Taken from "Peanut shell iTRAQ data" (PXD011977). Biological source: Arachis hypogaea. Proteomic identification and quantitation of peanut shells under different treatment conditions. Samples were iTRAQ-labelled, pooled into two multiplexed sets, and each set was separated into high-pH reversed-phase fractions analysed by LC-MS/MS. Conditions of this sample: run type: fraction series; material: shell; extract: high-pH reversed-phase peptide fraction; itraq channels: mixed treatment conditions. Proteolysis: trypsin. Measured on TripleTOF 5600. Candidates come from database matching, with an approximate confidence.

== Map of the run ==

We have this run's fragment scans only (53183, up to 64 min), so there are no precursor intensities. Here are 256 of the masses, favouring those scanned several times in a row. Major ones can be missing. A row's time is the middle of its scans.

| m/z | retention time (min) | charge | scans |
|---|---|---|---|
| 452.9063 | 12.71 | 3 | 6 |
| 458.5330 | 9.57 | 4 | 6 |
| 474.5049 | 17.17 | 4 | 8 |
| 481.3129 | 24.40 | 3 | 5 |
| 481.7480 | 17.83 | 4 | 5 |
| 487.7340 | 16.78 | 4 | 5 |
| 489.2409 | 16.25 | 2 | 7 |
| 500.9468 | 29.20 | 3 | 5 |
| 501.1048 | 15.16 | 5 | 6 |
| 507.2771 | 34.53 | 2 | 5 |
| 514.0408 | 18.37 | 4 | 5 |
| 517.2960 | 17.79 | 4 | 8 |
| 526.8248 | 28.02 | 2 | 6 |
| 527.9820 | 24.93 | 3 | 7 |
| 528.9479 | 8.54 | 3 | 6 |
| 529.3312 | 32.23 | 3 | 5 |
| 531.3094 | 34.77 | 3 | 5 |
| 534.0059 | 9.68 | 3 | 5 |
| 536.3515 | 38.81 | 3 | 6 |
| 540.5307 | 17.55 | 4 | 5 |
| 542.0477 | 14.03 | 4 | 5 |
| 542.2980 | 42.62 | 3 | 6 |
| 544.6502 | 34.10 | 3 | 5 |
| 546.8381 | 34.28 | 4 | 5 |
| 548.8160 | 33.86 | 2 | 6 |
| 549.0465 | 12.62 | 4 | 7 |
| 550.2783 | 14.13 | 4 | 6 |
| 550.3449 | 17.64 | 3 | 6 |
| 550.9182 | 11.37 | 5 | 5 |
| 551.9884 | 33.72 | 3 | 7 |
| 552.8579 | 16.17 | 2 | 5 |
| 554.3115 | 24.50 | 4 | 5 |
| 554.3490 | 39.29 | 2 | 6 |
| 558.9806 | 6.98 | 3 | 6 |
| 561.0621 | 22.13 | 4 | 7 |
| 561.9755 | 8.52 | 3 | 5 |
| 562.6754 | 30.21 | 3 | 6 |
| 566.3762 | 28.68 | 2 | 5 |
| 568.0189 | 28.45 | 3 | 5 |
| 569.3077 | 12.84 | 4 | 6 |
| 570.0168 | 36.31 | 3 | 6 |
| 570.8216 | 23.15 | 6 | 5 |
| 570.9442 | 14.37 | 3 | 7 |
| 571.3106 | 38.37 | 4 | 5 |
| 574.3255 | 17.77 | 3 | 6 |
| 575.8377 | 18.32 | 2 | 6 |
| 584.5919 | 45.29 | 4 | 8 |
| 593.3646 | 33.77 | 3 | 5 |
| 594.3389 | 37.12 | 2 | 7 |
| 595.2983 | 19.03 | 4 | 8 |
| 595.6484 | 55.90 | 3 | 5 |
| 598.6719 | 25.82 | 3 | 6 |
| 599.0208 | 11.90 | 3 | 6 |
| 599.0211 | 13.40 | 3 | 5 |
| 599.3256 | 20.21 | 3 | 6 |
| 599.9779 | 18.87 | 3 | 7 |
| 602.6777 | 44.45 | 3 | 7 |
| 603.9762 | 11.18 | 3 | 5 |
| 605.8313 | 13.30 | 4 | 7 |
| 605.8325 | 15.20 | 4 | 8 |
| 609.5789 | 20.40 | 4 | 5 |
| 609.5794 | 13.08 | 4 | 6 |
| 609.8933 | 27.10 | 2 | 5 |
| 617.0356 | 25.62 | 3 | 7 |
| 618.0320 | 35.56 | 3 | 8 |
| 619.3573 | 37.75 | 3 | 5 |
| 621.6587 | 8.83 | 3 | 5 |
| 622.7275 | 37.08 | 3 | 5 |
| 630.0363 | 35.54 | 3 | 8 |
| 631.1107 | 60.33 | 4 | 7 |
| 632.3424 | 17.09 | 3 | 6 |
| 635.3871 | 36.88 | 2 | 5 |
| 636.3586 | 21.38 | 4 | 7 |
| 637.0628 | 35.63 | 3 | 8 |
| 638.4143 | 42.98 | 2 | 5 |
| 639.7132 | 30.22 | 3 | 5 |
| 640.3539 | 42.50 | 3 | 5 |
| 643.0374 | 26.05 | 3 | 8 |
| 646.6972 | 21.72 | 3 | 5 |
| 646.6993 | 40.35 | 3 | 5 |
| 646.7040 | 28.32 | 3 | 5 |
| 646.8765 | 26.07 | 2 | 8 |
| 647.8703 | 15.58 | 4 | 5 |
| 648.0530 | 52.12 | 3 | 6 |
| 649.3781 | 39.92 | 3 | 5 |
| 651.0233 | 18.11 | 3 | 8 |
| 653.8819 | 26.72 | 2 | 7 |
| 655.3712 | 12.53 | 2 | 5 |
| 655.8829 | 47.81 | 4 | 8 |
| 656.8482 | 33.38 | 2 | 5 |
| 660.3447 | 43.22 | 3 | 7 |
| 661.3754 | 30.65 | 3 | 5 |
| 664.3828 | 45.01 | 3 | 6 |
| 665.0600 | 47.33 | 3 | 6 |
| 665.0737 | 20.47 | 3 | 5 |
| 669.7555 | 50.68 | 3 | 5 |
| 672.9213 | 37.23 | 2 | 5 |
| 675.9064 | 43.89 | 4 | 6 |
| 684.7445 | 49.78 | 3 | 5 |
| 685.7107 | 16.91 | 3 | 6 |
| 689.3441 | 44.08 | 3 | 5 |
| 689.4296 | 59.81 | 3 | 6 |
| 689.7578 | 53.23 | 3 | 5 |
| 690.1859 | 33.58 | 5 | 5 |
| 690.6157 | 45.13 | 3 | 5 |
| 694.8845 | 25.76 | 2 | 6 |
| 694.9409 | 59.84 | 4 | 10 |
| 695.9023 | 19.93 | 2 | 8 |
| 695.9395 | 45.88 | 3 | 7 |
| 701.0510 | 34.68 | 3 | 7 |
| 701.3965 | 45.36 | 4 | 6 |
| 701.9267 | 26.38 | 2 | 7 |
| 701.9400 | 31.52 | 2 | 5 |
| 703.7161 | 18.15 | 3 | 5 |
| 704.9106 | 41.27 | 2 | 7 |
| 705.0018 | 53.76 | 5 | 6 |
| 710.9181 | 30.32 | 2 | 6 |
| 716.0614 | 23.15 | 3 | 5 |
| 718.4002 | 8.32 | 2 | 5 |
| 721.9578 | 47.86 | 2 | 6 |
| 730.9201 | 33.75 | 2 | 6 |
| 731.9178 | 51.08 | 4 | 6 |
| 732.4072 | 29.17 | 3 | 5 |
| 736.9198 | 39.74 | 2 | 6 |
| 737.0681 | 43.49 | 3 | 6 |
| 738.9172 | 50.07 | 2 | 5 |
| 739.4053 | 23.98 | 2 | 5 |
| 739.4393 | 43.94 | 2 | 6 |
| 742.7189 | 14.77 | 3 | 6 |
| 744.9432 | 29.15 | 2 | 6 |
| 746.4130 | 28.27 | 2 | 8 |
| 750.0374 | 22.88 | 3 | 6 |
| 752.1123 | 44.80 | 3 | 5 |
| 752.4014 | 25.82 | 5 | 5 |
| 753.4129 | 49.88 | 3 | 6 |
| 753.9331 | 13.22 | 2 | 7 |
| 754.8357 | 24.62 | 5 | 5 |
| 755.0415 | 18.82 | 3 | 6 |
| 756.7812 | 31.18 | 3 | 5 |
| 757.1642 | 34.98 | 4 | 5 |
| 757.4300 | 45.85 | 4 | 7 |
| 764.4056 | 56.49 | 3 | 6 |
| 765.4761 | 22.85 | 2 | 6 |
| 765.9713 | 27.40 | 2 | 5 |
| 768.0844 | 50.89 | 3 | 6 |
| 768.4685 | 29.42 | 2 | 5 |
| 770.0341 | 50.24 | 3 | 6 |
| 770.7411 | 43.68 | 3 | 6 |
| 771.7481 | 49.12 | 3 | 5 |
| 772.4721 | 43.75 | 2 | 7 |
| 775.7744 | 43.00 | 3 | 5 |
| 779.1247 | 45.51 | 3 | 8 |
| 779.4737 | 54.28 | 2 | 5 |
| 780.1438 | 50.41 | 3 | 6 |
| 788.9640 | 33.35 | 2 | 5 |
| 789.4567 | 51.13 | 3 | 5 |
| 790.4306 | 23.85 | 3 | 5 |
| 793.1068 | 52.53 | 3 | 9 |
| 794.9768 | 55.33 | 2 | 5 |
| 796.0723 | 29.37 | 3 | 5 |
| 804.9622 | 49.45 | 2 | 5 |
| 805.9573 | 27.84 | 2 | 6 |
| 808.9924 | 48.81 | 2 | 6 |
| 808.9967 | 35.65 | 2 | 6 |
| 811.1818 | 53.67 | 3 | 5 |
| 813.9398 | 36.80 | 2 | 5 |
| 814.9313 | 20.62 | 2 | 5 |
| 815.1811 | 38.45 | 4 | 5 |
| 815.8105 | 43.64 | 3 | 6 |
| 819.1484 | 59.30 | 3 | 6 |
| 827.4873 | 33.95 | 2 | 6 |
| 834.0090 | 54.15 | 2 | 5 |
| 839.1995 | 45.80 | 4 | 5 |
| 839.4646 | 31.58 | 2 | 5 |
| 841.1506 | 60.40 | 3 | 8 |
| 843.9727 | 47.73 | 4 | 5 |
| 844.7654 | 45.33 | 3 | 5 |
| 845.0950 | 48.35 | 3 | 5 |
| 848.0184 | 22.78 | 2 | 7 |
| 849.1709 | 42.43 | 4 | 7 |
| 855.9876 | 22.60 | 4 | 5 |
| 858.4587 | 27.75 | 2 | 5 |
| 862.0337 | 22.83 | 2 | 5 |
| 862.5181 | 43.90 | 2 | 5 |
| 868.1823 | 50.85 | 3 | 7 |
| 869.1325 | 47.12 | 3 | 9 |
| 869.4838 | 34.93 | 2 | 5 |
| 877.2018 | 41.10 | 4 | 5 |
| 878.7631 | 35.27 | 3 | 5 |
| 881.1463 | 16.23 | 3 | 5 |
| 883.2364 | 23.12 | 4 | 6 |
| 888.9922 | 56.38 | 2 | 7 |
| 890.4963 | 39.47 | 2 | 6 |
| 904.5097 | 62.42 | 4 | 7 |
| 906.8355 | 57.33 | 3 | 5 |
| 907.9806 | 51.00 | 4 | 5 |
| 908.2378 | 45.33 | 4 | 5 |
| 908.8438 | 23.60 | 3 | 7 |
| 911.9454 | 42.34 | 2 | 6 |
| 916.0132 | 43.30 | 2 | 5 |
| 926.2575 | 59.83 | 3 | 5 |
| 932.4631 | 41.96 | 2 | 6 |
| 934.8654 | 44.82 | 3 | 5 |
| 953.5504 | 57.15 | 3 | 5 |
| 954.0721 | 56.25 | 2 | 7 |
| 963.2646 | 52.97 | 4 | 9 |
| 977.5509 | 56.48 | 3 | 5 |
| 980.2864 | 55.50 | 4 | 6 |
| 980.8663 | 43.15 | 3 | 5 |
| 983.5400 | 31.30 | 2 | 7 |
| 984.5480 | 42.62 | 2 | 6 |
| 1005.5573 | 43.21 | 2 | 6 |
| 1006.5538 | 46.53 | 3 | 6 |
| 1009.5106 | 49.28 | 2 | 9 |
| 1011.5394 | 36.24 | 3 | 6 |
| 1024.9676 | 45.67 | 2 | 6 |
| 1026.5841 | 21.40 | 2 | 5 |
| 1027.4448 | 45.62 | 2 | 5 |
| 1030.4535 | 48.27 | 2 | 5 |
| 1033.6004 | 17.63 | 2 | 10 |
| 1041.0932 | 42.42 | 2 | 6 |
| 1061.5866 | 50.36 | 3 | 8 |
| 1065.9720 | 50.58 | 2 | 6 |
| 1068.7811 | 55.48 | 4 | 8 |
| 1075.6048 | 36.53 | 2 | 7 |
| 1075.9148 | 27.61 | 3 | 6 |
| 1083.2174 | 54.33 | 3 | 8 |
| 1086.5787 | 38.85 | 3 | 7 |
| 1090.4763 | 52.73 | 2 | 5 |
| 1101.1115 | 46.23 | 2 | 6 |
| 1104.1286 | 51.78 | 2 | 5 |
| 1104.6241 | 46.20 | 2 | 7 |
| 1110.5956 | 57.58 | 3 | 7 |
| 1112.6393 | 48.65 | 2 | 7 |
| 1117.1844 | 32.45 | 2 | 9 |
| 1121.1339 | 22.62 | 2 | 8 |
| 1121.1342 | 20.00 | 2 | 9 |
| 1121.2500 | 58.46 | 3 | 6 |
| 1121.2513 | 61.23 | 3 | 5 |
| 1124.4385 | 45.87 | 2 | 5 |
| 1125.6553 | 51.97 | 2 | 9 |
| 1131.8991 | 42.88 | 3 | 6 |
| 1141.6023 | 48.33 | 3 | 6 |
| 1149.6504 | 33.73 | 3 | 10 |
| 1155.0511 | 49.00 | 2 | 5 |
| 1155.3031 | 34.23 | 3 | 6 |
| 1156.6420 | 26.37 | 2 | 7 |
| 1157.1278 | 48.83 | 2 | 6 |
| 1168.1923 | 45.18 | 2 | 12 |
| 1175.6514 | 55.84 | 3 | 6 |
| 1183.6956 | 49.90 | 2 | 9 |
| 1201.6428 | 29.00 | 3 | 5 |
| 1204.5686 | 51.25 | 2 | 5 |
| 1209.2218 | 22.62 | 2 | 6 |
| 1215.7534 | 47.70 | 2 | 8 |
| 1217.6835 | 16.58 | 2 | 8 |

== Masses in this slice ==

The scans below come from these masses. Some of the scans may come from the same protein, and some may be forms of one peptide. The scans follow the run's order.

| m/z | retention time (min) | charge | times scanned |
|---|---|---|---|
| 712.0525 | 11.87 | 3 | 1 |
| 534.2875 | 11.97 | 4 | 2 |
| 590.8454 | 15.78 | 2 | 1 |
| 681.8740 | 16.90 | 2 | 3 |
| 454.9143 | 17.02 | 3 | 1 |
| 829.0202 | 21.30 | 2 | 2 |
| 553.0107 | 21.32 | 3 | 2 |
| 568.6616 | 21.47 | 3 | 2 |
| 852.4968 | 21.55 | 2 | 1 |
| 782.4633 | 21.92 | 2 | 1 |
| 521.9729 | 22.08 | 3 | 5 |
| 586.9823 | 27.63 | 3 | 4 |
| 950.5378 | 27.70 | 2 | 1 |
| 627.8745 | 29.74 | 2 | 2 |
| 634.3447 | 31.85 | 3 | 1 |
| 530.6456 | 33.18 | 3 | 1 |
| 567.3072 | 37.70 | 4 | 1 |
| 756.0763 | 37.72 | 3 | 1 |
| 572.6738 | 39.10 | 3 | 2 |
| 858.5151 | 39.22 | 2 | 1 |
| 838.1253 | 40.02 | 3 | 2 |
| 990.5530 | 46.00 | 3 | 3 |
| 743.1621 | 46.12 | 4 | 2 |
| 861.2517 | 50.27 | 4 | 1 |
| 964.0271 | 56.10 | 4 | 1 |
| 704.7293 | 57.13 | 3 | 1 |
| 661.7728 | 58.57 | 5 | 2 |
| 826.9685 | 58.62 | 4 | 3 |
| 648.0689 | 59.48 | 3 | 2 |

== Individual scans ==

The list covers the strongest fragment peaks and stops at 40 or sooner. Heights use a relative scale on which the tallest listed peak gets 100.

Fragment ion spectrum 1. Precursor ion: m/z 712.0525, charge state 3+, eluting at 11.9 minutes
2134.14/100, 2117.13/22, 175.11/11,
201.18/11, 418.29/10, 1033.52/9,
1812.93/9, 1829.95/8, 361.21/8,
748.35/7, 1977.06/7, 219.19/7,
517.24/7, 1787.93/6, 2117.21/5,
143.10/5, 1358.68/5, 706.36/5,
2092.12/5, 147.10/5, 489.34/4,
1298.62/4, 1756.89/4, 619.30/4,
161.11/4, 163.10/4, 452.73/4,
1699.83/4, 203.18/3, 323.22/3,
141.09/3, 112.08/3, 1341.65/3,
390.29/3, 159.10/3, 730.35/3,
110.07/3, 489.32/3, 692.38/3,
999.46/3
Top candidate: [iTRAQ8plex]-LAMRPVEEREEEVSR
Estimated probability: 0.99
Explained peaks: 361.21 y3+; 390.29 a1+; 418.29 b1+; 452.73 y7++; 517.24 y8++; 619.30 y5+; 706.36 parent-NH3+++; 748.35 y6+; 1341.65 y11-NH3+; 1358.68 y11+; 1699.83 y14-NH3+; 1756.89 b12-NH3+

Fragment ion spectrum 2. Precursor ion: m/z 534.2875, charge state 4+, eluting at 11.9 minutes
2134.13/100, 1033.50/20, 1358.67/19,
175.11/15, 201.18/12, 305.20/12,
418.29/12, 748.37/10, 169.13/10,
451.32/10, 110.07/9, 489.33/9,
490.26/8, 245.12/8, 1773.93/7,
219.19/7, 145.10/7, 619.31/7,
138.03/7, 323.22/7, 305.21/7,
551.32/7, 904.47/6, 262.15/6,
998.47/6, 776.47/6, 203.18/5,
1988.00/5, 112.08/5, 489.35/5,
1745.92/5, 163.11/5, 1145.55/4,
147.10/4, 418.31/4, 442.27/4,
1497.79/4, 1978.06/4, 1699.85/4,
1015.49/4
Top candidate: [iTRAQ8plex]-LAMRPVEEREEEVSR
Estimated probability: 0.99
Explained peaks: 245.12 y2-NH3+; 262.15 y2+; 418.29 b1+; 489.33 b2+; 490.26 y4+; 551.32 b7++; 619.31 y5+; 776.47 b4+; 1015.49 y8-H2O+; 1033.50 y8+; 1358.67 y11+; 1497.79 b10-H2O+; 1745.92 a12+; 1773.93 b12+; 2134.13 parent+

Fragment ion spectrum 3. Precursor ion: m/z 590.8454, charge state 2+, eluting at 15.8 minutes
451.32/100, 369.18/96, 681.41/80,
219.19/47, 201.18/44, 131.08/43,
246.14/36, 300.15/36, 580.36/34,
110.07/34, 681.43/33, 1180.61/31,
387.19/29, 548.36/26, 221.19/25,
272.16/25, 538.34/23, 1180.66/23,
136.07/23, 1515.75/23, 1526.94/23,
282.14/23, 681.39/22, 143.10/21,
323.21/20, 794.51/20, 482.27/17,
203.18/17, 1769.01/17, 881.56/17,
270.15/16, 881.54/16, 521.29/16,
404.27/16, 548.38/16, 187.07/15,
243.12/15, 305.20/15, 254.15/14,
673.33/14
Top candidate: [Acetyl]-GSLSITEK[iTRAQ8plex]
Estimated probability: 0.99
Explained peaks: 272.16 a3+; 282.14 b3-H2O+; 300.15 b3+; 369.18 b4-H2O+; 387.19 b4+; 451.32 y1+; 482.27 b5-H2O+; 580.36 y2+; 681.41 y3+; 794.51 y4+; 881.54 y5+

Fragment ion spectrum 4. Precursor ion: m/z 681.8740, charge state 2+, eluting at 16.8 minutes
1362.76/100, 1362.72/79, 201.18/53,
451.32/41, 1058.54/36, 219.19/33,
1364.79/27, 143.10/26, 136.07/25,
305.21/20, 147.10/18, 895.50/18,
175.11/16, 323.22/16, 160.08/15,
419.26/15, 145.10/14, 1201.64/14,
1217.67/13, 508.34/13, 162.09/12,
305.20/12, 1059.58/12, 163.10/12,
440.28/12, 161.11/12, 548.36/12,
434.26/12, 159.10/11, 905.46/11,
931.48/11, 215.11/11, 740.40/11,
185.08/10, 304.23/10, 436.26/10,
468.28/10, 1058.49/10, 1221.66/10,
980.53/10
Top candidate: [iTRAQ8plex]-YFSTQISGR
Estimated probability: 0.90
Explained peaks: 215.11 y2-NH3+; 305.21 cleaved tag; 440.28 a1+; 468.28 b1+; 931.48 b5+

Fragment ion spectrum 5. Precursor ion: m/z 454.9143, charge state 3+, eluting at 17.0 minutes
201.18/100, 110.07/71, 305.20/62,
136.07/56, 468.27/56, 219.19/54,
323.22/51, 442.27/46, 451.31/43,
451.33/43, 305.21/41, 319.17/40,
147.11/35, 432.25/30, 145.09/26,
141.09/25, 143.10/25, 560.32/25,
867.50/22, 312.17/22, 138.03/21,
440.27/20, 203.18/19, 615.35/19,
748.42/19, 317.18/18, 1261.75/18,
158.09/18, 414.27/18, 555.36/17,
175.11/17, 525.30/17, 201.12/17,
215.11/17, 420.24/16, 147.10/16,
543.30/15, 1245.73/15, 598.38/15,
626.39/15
Top candidate: [iTRAQ8plex]-YFSTQISGR
Estimated probability: 0.99
Explained peaks: 319.17 y3+; 432.25 y4+; 440.27 a1+; 468.27 b1+; 560.32 y5+; 615.35 b2+

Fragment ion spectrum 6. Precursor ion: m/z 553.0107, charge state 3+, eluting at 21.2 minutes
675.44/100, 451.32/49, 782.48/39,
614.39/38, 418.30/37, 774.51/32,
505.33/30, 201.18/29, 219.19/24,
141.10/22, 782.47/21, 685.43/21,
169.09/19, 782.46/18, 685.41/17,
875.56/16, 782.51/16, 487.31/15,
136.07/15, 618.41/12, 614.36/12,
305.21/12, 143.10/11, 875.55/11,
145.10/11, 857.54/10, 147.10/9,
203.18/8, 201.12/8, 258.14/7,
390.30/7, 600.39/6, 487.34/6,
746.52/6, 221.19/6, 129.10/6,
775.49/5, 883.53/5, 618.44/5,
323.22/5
Top candidate: [iTRAQ8plex]-LSLGVTPAYK[iTRAQ8plex]
Estimated probability: 0.99
Explained peaks: 390.30 a1+; 418.30 b1+; 451.32 y1+; 487.31 b2-H2O+; 505.33 b2+; 600.39 b3-H2O+; 614.39 y2+; 618.41 b3+; 675.44 b4+; 685.41 y3+; 774.51 b5+; 782.47 y4+; 857.54 b6-H2O+; 875.55 b6+; 883.53 y5+

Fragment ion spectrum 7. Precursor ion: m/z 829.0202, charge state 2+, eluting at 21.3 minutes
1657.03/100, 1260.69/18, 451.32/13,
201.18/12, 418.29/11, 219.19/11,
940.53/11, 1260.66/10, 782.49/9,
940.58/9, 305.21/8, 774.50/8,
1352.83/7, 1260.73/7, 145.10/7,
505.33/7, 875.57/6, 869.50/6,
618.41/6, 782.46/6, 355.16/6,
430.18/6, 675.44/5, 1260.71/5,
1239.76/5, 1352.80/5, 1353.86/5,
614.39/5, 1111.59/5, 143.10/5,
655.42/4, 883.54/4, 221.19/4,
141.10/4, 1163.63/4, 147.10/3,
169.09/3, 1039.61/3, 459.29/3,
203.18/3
The same neutral mass as scan 6, at another charge and at about the same time. Recurring here: that scan's b1+, b2+, b3+, b4+, b5+, y1+ and y2+.
Top candidate: [iTRAQ8plex]-LSLGVTPAYK[iTRAQ8plex]
Estimated probability: 0.99
Explained peaks: 418.29 b1+; 451.32 y1+; 505.33 b2+; 614.39 y2+; 618.41 b3+; 675.44 b4+; 774.50 b5+; 1039.61 y7+; 1657.03 parent+

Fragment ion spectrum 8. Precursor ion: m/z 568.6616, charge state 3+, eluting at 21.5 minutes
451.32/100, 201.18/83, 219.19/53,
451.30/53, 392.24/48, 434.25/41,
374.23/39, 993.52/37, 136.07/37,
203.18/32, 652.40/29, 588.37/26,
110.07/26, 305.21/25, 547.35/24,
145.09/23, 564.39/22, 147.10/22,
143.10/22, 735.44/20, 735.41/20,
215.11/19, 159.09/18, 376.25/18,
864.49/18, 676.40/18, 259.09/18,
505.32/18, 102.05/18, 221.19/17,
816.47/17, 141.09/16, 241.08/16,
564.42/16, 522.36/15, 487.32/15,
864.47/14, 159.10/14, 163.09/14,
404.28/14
Top candidate: [iTRAQ8plex]-SITEEEFLK[iTRAQ8plex]
Estimated probability: 0.99
Explained peaks: 392.24 b1+; 451.32 y1+; 487.32 b2-H2O+; 505.32 b2+; 564.39 y2+; 588.37 b3-H2O+; 735.41 b4+; 864.47 b5+; 993.52 b6+

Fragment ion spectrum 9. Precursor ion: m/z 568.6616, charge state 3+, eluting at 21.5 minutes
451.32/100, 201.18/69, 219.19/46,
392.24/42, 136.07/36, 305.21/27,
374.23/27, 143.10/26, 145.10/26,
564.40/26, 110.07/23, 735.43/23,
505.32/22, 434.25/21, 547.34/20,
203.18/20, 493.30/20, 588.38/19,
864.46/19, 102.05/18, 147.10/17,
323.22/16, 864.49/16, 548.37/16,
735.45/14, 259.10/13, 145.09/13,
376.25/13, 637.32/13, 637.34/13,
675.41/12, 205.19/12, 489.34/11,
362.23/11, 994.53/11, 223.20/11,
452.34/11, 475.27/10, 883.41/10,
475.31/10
Same precursor as scan 8 and at about the same time. Shared peaks include scan 8's b1+, b2+, b4+, b5+, y1+ and y2+.
Top candidate: [iTRAQ8plex]-SITEEEFLK[iTRAQ8plex]
Estimated probability: 0.99
Explained peaks: 392.24 b1+; 451.32 y1+; 505.32 b2+; 564.40 y2+; 588.38 b3-H2O+; 735.43 b4+; 864.46 b5+

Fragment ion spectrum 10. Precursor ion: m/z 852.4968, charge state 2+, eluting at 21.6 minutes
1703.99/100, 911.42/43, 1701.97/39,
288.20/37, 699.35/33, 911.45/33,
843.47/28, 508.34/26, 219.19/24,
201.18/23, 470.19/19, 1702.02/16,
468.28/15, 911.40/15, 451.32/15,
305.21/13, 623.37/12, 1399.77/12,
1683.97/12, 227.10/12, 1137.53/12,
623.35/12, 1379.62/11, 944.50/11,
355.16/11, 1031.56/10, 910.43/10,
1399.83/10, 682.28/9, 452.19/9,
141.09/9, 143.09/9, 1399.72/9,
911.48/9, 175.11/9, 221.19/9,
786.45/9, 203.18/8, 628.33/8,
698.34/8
Top candidate: [iTRAQ8plex]-SITEEEFLK[iTRAQ8plex]
Estimated probability: 0.60
Alternatives: [iTRAQ8plex]-SPLSATATASPLQR, 0.05; anything else, 0.35
Another sequence also explains some of the peaks.
Explained peaks (top candidate): 305.21 cleaved tag; 451.32 y1+; 843.47 parent-H2O++

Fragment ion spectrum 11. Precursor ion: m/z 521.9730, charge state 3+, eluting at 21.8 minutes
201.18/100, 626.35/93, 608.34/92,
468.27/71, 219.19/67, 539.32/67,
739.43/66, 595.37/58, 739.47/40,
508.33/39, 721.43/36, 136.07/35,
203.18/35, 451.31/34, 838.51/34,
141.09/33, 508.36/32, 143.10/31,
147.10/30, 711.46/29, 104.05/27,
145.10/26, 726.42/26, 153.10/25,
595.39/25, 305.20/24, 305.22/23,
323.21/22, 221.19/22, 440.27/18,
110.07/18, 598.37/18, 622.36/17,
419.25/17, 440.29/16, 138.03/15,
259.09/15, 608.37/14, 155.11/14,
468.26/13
Top candidate: [iTRAQ8plex]-YASLVMSGK[iTRAQ8plex]
Estimated probability: 0.99
Explained peaks: 440.29 a1+; 451.31 y1+; 468.27 b1+; 508.33 y2+; 539.32 b2+; 595.37 y3+; 608.34 b3-H2O+; 626.35 b3+; 721.43 b4-H2O+; 726.42 y4+; 739.43 b4+; 838.51 b5+

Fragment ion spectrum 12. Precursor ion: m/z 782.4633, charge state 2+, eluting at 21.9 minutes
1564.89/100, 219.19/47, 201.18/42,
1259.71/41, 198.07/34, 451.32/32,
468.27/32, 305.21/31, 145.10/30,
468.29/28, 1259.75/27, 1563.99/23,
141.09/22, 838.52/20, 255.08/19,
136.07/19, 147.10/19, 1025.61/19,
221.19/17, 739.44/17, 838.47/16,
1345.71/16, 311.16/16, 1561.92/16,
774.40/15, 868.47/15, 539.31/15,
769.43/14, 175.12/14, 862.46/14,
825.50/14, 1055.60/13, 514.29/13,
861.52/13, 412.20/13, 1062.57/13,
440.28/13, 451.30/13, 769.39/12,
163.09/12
The same neutral mass as scan 11, in a different charge state and at about the same time. Recurring here: scan 11's b1+, b2+, b4+, b5+ and y1+.
Top candidate: [iTRAQ8plex]-YASLVMSGK[iTRAQ8plex]
Estimated probability: 0.90
Explained peaks: 440.28 a1+; 451.32 y1+; 468.27 b1+; 539.31 b2+; 739.44 b4+; 825.50 y5+; 838.52 b5+; 1025.61 y7+

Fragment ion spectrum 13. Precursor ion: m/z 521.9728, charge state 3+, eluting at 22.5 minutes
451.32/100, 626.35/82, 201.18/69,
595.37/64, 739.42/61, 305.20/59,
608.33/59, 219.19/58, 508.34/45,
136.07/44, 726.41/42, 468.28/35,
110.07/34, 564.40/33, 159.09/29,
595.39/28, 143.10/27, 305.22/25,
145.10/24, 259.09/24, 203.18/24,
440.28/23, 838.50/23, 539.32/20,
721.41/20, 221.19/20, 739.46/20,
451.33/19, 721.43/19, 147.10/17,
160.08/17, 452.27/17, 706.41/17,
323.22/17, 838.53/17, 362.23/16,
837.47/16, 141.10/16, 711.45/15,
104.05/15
The same precursor as scan 11. Recurring here: scan 11's b2+, b3+, b4+, b5+, y1+, y2+, y3+ and y4+.
Top candidate: [iTRAQ8plex]-YASLVMSGK[iTRAQ8plex]
Estimated probability: 0.99
Explained peaks: 305.22 cleaved tag; 440.28 a1+; 451.32 y1+; 468.28 b1+; 508.34 y2+; 539.32 b2+; 595.37 y3+; 608.33 b3-H2O+; 626.35 b3+; 726.41 y4+; 739.42 b4+; 838.50 b5+

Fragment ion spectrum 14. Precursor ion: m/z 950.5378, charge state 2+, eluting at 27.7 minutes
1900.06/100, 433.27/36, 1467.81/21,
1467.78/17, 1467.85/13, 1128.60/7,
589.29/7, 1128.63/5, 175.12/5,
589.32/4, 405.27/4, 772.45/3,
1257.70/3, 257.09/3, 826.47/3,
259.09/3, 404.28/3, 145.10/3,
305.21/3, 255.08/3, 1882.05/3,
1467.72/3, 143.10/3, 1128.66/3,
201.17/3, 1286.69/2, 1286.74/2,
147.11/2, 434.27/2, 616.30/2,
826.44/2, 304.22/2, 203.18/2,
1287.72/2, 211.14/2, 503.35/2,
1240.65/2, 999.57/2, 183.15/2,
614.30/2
Top candidate: [iTRAQ8plex]-QPIEPLTLDEVADR
Estimated probability: 0.90
Explained peaks: 175.12 y1+; 405.27 a1+; 433.27 b1+; 589.29 y5+; 772.45 b4+; 1128.60 y10+; 1467.78 y13+

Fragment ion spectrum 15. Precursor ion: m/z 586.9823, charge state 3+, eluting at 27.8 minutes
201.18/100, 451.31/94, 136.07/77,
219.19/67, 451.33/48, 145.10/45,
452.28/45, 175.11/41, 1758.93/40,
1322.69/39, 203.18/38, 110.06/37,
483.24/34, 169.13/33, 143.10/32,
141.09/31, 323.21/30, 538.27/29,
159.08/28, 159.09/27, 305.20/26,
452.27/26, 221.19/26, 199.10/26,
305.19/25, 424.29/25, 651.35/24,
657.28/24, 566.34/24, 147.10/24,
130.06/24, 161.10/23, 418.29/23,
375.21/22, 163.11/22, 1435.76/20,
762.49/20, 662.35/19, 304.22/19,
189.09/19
Top candidate: not identified

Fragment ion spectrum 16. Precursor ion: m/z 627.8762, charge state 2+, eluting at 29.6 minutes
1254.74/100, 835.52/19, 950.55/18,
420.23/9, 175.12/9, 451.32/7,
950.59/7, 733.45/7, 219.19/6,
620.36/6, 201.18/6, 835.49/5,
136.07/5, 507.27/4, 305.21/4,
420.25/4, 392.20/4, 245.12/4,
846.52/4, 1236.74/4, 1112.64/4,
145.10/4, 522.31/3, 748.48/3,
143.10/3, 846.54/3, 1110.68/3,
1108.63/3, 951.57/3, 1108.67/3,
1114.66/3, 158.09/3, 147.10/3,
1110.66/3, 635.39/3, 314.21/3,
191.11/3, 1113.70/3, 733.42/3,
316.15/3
Top candidate: [iTRAQ8plex]-DSLLLFSR
Estimated probability: 0.99
Explained peaks: 158.09 y1-NH3+; 245.12 y2-NH3+; 305.21 cleaved tag; 392.20 y3-NH3+; 420.23 b1+; 507.27 b2+; 522.31 y4+; 620.36 b3+; 635.39 y5+; 733.45 b4+; 748.48 y6+; 835.49 y7+; 846.52 b5+

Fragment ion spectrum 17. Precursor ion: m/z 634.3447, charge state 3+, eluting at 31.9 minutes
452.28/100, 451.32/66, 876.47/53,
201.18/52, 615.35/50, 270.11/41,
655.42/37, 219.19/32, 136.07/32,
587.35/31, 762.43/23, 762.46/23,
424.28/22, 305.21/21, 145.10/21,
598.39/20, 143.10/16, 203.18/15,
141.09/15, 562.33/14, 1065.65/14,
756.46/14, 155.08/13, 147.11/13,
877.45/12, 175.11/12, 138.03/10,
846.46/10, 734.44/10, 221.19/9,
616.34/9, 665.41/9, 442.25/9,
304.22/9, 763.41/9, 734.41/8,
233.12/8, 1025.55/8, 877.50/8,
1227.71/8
Top candidate: [iTRAQ8plex]-FYFNPGDTGFK[iTRAQ8plex]
Estimated probability: 0.99
Explained peaks: 424.28 a1+; 451.32 y1+; 452.28 b1+; 587.35 a2+; 598.39 y2+; 615.35 b2+; 655.42 y3+; 734.41 a3+; 756.46 y4+; 762.43 b3+; 876.47 b4+; 1025.55 y7+

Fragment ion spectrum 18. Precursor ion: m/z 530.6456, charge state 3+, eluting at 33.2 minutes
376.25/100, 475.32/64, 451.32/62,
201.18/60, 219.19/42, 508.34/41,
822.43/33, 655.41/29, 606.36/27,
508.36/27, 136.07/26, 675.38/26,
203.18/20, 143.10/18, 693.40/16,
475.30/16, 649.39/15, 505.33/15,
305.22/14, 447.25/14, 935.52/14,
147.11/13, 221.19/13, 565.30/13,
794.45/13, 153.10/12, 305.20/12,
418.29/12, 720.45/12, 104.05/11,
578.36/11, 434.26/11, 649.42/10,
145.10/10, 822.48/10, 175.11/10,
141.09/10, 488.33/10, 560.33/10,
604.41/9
Top candidate: [iTRAQ8plex]-AVMSELFGK[iTRAQ8plex]
Estimated probability: 0.99
Explained peaks: 376.25 b1+; 451.32 y1+; 475.32 b2+; 508.34 y2+; 578.36 a3+; 606.36 b3+; 655.41 y3+; 675.38 b4-H2O+; 693.40 b4+; 822.43 b5+; 935.52 b6+

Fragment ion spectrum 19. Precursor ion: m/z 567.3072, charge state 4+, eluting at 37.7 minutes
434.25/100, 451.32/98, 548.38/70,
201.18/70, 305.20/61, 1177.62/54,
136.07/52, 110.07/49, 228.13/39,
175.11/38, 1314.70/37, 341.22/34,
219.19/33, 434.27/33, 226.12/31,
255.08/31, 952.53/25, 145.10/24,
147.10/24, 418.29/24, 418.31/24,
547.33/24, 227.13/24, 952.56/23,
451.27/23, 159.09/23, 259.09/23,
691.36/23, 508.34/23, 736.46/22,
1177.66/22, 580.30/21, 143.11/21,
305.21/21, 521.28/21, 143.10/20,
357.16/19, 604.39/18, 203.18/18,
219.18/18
Top candidate: [iTRAQ8plex]-EILEYHPQMLQEYLR
Estimated probability: 0.99
Explained peaks: 305.21 cleaved tag; 357.16 internal PQM; 434.25 b1+; 451.27 y3+; 547.33 b2+; 580.30 y4+; 952.53 b5+; 1177.62 y9+; 1314.70 b8+

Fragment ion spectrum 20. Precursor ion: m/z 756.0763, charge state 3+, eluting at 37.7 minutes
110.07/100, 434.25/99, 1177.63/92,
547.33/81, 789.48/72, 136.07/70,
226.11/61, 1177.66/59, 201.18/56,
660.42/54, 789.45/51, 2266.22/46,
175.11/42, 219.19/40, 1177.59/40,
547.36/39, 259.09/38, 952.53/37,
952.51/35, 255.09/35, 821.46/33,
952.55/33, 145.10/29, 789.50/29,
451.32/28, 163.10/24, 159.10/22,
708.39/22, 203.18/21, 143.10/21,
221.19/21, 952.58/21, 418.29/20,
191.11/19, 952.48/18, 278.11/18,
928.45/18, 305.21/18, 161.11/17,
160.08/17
Same neutral mass as scan 19, at another charge and at about the same time. Shared peaks include that scan's b1+, b2+, b5+ and y9+.
Top candidate: [iTRAQ8plex]-EILEYHPQMLQEYLR
Estimated probability: 0.99
Explained peaks: 305.21 cleaved tag; 434.25 b1+; 547.33 b2+; 660.42 b3+; 789.48 b4+; 821.46 y6+; 952.48 y7+; 952.53 b5+; 1177.59 y9+

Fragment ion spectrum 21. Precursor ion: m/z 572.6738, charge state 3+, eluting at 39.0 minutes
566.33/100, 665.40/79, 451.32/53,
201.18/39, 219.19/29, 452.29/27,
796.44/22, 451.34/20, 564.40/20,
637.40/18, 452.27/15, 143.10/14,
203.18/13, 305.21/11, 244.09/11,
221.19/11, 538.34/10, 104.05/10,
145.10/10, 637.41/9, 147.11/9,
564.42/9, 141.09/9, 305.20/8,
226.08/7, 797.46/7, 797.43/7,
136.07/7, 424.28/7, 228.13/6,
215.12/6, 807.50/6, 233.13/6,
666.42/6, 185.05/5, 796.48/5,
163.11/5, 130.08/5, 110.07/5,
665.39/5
Top candidate: [iTRAQ8plex]-FNVMLNELK[iTRAQ8plex]
Estimated probability: 0.99
Explained peaks: 305.21 cleaved tag; 424.28 a1+; 451.32 y1+; 452.27 b1+; 538.34 a2+; 564.40 y2+; 566.33 b2+; 637.40 a3+; 665.39 b3+; 796.44 b4+

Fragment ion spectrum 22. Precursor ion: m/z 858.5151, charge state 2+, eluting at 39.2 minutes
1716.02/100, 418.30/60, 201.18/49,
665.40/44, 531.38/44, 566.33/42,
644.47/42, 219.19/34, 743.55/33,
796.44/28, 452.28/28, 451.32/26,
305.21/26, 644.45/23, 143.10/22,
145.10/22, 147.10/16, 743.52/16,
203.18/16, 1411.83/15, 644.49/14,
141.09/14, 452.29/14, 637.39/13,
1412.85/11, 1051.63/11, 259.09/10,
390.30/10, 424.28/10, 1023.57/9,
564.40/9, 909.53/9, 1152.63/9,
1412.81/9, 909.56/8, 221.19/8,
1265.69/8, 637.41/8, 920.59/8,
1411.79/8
The same neutral mass as scan 21, in a different charge state and at about the same time. Shared peaks include that scan's b1+, b2+, b3+, b4+, y1+ and y2+.
Top candidate: [iTRAQ8plex]-FNVMLNELK[iTRAQ8plex]
Estimated probability: 0.99
Explained peaks: 424.28 a1+; 451.32 y1+; 452.28 b1+; 564.40 y2+; 566.33 b2+; 637.39 a3+; 665.40 b3+; 796.44 b4+; 909.53 b5+; 920.59 y5+; 1023.57 b6+; 1051.63 y6+; 1152.63 b7+; 1265.69 b8+; 1716.02 parent+

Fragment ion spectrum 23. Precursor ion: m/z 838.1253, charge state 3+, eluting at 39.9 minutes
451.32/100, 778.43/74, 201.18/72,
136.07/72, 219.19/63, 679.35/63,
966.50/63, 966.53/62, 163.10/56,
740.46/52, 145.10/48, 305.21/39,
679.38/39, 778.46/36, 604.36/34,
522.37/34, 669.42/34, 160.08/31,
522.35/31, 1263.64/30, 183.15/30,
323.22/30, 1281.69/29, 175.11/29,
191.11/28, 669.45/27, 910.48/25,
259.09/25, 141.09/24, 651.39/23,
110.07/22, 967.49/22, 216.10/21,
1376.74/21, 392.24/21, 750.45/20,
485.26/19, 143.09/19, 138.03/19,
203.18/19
Top candidate: [iTRAQ8plex]-STGEVMGIDSLYNTAFAK[iTRAQ8plex]
Estimated probability: 0.90
Explained peaks: 392.24 b1+; 451.32 y1+; 522.35 y2+; 669.42 y3+; 679.35 b4+; 740.46 y4+; 778.43 b5+; 966.50 b7+; 1263.64 b10-H2O+

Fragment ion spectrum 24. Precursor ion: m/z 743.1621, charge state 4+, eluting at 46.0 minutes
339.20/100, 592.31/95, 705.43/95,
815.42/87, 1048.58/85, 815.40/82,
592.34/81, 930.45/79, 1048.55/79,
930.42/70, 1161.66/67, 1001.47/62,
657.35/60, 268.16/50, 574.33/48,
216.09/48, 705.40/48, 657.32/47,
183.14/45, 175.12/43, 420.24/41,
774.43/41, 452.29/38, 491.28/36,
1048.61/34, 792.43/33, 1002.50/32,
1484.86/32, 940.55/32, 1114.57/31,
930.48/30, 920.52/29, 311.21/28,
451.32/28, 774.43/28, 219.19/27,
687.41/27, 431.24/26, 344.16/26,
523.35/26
Top candidate: [iTRAQ8plex]-DATISQQIPIGALATALAN[Deamidated]ASPEQQR
Estimated probability: 0.98
Explained peaks: 175.12 y1+; 268.16 internal PIG; 339.20 internal QIP; 344.16 internal SQQ; 420.24 b1+; 431.24 y3+; 491.28 b2+; 592.34 b3+; 657.32 y5+; 705.40 b4+; 774.43 b5-H2O+; 792.43 b5+; 815.40 y7+; 930.42 y8+; 1001.47 y9+; 1048.55 b7+; 1114.57 y10+; 1161.66 b8+

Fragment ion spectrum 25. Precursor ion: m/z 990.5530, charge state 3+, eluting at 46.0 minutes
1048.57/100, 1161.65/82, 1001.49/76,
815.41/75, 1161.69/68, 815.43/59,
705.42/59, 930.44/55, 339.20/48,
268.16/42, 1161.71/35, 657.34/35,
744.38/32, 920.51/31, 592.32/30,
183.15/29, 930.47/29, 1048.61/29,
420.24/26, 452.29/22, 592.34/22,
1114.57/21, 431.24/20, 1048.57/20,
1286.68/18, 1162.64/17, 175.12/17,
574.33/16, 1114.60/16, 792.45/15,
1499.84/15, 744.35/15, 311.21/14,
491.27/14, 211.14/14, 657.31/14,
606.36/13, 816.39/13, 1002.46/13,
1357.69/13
The same neutral mass as scan 24, in a different charge state and at about the same time. The peaks in common include that scan's b2+, b4+, b7+, b8+, y3+, y7+, y8+ and y10+.
Top candidate: [iTRAQ8plex]-DATISQQIPIGALATALAN[Deamidated]ASPEQQR
Estimated probability: 0.98
Explained peaks: 339.20 internal QIP; 420.24 b1+; 431.24 y3+; 491.27 b2+; 574.33 b3-H2O+; 592.32 b3+; 657.34 y5+; 705.42 b4+; 744.38 y6+; 792.45 b5+; 815.41 y7+; 920.51 b6+; 930.44 y8+; 1001.49 y9+; 1048.57 b7+; 1114.57 y10+; 1161.65 b8+; 1357.69 y13+; 1499.84 b12+

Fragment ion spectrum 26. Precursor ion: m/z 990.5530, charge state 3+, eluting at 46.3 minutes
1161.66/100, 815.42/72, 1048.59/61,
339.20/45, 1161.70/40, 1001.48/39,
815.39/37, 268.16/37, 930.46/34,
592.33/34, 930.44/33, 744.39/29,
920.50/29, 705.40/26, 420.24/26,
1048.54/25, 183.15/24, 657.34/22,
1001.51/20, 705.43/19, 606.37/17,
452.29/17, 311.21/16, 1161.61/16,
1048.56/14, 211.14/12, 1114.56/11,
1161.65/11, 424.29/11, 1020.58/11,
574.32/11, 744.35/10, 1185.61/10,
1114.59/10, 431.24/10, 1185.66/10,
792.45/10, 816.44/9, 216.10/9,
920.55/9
Same precursor as scan 25 and at about the same time. Shared peaks include that scan's b7+, b8+, y3+, y5+, y7+, y8+, y9+ and y10+.
Top candidate: [iTRAQ8plex]-DATISQQIPIGALATALAN[Deamidated]ASPEQQR
Estimated probability: 0.98
Explained peaks: 339.20 internal QIP; 420.24 b1+; 431.24 y3+; 452.29 internal QIPI; 574.32 b3-H2O+; 592.33 b3+; 657.34 y5+; 705.40 b4+; 744.35 y6+; 792.45 b5+; 815.39 y7+; 920.50 b6+; 930.44 y8+; 1001.48 y9+; 1048.56 b7+; 1114.56 y10+; 1161.65 b8+; 1185.61 y11+

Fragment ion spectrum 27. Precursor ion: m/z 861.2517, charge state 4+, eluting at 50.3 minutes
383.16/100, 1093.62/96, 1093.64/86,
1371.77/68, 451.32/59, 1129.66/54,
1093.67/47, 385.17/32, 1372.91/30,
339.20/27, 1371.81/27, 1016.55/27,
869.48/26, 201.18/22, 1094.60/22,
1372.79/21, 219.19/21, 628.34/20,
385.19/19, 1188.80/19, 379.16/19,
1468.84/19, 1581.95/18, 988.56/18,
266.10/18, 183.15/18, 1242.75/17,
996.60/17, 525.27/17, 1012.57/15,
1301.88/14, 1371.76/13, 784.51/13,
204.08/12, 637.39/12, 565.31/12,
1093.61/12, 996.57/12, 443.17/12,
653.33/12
Top candidate: [iTRAQ8plex]-GEHIAGFLLEPIQGEAGVIIPPDGYLK[iTRAQ8plex]
Estimated probability: 0.90
Explained peaks: 339.20 internal PIQ; 451.32 y1+; 628.34 b3+; 869.48 b6+; 988.56 a7+; 996.57 y6+; 1016.55 b7+; 1093.62 y7+; 1371.76 b10+

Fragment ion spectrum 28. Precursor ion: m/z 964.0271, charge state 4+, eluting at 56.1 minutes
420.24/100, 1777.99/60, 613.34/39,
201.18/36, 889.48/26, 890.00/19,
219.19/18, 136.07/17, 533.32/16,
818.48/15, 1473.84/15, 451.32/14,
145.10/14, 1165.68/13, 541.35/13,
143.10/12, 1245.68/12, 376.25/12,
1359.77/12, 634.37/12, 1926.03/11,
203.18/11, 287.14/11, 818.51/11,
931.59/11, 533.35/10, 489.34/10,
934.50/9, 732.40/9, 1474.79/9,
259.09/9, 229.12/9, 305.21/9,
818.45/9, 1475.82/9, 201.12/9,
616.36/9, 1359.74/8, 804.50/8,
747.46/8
Top candidate: [iTRAQ8plex]-AISNAGLEASQIDYYEINEAFSVVSLANQK[iTRAQ8plex]
Estimated probability: 0.60
Alternatives: anything else, 0.40
Explained peaks: 305.21 cleaved tag; 376.25 b1+; 451.32 y1+; 489.34 b2+; 616.36 y9-H2O++; 818.48 b6+

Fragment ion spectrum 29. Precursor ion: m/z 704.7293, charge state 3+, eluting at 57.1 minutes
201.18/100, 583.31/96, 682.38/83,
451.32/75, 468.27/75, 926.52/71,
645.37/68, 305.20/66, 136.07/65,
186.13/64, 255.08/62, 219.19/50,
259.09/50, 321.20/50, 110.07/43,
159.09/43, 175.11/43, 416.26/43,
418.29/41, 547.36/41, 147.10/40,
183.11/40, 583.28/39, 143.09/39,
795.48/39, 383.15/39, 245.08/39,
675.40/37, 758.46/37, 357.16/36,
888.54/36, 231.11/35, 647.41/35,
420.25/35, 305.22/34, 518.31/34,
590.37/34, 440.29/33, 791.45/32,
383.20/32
Top candidate: [iTRAQ8plex]-YN[Deamidated]VLMIADEIQTGLAR
Estimated probability: 0.70
Alternatives: anything else, 0.30
Explained peaks: 440.29 a1+; 468.27 b1+; 583.31 b2+; 645.37 y6+; 682.38 b3+; 758.46 y7+

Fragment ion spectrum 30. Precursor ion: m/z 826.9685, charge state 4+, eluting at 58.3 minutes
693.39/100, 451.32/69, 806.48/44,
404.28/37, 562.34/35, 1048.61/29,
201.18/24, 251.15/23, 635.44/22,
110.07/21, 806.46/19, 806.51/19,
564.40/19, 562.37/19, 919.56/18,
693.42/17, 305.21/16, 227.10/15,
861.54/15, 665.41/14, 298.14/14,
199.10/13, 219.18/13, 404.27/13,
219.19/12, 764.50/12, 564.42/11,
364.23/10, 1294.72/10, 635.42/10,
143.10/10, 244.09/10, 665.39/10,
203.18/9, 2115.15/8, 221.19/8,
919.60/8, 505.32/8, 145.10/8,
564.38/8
Top candidate: [iTRAQ8plex]-VTGMLLEMDQTEVLHLLESPEALK[iTRAQ8plex]
Estimated probability: 0.99
Explained peaks: 364.23 internal LHL; 404.28 b1+; 451.32 y1+; 505.32 b2+; 562.34 b3+; 564.40 y2+; 635.44 y3+; 693.39 b4+; 806.48 b5+; 861.54 y5+; 919.56 b6+; 1048.61 b7+; 2115.15 b16+

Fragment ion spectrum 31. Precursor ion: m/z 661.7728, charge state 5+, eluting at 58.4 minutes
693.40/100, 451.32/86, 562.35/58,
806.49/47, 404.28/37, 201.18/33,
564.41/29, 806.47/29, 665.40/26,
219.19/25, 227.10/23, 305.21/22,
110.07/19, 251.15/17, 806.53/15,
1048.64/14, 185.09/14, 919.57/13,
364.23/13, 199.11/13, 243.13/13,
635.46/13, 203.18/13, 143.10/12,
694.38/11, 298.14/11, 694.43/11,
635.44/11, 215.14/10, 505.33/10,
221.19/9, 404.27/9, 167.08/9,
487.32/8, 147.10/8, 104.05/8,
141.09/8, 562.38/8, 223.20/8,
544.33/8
Same neutral mass as scan 30, in a different charge state and at about the same time. Recurring here: that scan's b2+, b3+, b4+, b5+, b6+, y1+, y2+ and y3+.
Top candidate: [iTRAQ8plex]-VTGMLLEMDQTEVLHLLESPEALK[iTRAQ8plex]
Estimated probability: 0.90
Explained peaks: 215.14 internal LE-CO; 243.13 internal LE; 251.15 internal LH; 364.23 internal LHL; 404.28 b1+; 451.32 y1+; 487.32 b2-H2O+; 505.33 b2+; 544.33 b3-H2O+; 562.35 b3+; 564.41 y2+; 635.44 y3+; 665.40 a4+; 693.40 b4+; 806.47 b5+; 919.57 b6+

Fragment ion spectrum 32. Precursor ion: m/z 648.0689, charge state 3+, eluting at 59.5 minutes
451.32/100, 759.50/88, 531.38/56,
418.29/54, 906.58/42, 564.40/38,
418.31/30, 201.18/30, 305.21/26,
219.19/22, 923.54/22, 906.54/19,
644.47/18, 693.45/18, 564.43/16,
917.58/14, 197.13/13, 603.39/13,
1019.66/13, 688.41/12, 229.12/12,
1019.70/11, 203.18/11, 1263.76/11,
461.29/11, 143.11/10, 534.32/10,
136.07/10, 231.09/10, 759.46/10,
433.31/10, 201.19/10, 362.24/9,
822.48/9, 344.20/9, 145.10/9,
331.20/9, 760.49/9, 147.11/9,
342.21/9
Top candidate: [iTRAQ8plex]-LIIDFITEELK[iTRAQ8plex]
Estimated probability: 0.99
Explained peaks: 342.21 internal IID; 418.29 b1+; 433.31 y1-H2O+; 451.32 y1+; 531.38 b2+; 564.40 y2+; 644.47 b3+; 693.45 y3+; 759.50 b4+; 822.48 y4+; 906.58 b5+; 923.54 y5+; 1019.66 b6+

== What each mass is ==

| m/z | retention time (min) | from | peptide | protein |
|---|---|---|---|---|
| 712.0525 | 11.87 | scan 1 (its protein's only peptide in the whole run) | [iTRAQ8plex]-LAMRPVEEREEEVSR | Ketose-bisphosphate aldolase class-II family protein (A0A6B9V6H0) (rests on one peptide) |
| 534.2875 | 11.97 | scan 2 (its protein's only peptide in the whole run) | [iTRAQ8plex]-LAMRPVEEREEEVSR | Ketose-bisphosphate aldolase class-II family protein (A0A6B9V6H0) (rests on one peptide) |
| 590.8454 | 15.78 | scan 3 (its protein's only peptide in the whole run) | [Acetyl]-GSLSITEK[iTRAQ8plex] | Glycosyltransferase (A0A445CDW2) (rests on one peptide) |
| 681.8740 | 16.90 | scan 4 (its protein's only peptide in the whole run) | [iTRAQ8plex]-YFSTQISGR | Mediator-associated protein (A0A445EIP6) (rests on one peptide) |
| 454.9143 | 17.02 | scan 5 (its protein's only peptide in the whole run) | [iTRAQ8plex]-YFSTQISGR | Mediator-associated protein (A0A445EIP6) (rests on one peptide) |
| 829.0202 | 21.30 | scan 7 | [iTRAQ8plex]-LSLGVTPAYK[iTRAQ8plex] | Carbamoyl phosphate synthase arginine-specific large chain, chloroplastic (A0A445E4R0) |
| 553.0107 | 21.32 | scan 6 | [iTRAQ8plex]-LSLGVTPAYK[iTRAQ8plex] | Carbamoyl phosphate synthase arginine-specific large chain, chloroplastic (A0A445E4R0) |
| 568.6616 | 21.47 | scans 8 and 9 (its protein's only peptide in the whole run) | [iTRAQ8plex]-SITEEEFLK[iTRAQ8plex] | COQ6 (rests on one peptide) |
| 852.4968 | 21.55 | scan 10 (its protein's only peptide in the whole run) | [iTRAQ8plex]-SITEEEFLK[iTRAQ8plex] (uncertain) | COQ6, if the peptide is right (rests on one peptide) |
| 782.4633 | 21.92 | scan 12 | [iTRAQ8plex]-YASLVMSGK[iTRAQ8plex] | Carbamoyl phosphate synthase arginine-specific large chain, chloroplastic (A0A445E4R0) |
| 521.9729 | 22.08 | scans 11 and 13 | [iTRAQ8plex]-YASLVMSGK[iTRAQ8plex] | Carbamoyl phosphate synthase arginine-specific large chain, chloroplastic (A0A445E4R0) |
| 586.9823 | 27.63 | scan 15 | unassigned | - |
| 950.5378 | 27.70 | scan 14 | [iTRAQ8plex]-QPIEPLTLDEVADR | Glucose-6-phosphate isomerase (A0A445BTQ1) |
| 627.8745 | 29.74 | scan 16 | [iTRAQ8plex]-DSLLLFSR | Glucose-6-phosphate isomerase (A0A445BTQ1) |
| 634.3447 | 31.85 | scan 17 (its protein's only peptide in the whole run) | [iTRAQ8plex]-FYFNPGDTGFK[iTRAQ8plex] | N-carbamoylputrescine amidase (A0A445AJN7) (rests on one peptide) |
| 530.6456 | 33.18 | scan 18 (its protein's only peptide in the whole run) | [iTRAQ8plex]-AVMSELFGK[iTRAQ8plex] | Pyruvate dehydrogenase E1 component subunit alpha (A0A445CPN3) (rests on one peptide) |
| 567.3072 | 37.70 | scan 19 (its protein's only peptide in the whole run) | [iTRAQ8plex]-EILEYHPQMLQEYLR | mitogen-activated protein kinase (A0A444ZU22) (rests on one peptide) |
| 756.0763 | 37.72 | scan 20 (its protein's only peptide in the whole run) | [iTRAQ8plex]-EILEYHPQMLQEYLR | mitogen-activated protein kinase (A0A444ZU22) (rests on one peptide) |
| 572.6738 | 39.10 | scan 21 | [iTRAQ8plex]-FNVMLNELK[iTRAQ8plex] | Carbamoyl phosphate synthase arginine-specific large chain, chloroplastic (A0A445E4R0) |
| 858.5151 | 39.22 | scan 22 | [iTRAQ8plex]-FNVMLNELK[iTRAQ8plex] | Carbamoyl phosphate synthase arginine-specific large chain, chloroplastic (A0A445E4R0) |
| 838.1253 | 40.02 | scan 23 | [iTRAQ8plex]-STGEVMGIDSLYNTAFAK[iTRAQ8plex] | Carbamoyl phosphate synthase arginine-specific large chain, chloroplastic (A0A445E4R0) |
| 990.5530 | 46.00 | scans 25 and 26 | [iTRAQ8plex]-DATISQQIPIGALATALAN[Deamidated]ASPEQQR | Polyadenylate-binding protein (A0A444X3D0) |
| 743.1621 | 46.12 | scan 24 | [iTRAQ8plex]-DATISQQIPIGALATALAN[Deamidated]ASPEQQR | Polyadenylate-binding protein (A0A444X3D0) |
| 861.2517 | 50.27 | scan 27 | [iTRAQ8plex]-GEHIAGFLLEPIQGEAGVIIPPDGYLK[iTRAQ8plex] | Ornithine aminotransferase (A0A444ZSD1) |
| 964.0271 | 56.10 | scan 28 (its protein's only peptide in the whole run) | [iTRAQ8plex]-AISNAGLEASQIDYYEINEAFSVVSLANQK[iTRAQ8plex] (uncertain) | Uncharacterized protein (A0A445EKU2), if the peptide is right (rests on one peptide) |
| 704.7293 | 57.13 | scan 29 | [iTRAQ8plex]-YN[Deamidated]VLMIADEIQTGLAR (uncertain) | Ornithine aminotransferase (A0A444ZSD1), if the peptide is right |
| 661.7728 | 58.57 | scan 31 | [iTRAQ8plex]-VTGMLLEMDQTEVLHLLESPEALK[iTRAQ8plex] | Polyadenylate-binding protein (A0A444X3D0) |
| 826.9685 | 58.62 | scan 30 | [iTRAQ8plex]-VTGMLLEMDQTEVLHLLESPEALK[iTRAQ8plex] | Polyadenylate-binding protein (A0A444X3D0) |
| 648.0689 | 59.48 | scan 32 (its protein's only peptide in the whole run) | [iTRAQ8plex]-LIIDFITEELK[iTRAQ8plex] | GDSL esterase/lipase (A0A445D0X7) (rests on one peptide) |

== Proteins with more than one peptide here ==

- Scans 6, 7, 11, 12, 13, 21, 22 and 23: 4 peptides of Carbamoyl phosphate synthase arginine-specific large chain, chloroplastic (Ahy_A03g016899, A0A445E4R0). These scans cover residues 605-614, 777-785, 965-973 and 1014-1031 of its 1234 residues.
- Scans 14 and 16: 2 peptides of Glucose-6-phosphate isomerase (Ahy_A08g038524, A0A445BTQ1). These scans cover residues 925-932 and 1098-1111 of its 1161 residues.
- Scans 24, 25, 26, 30 and 31: 2 peptides of Polyadenylate-binding protein (Ahy_B10g103251, A0A444X3D0). These scans cover residues 545-570 and 592-615 of its 652 residues.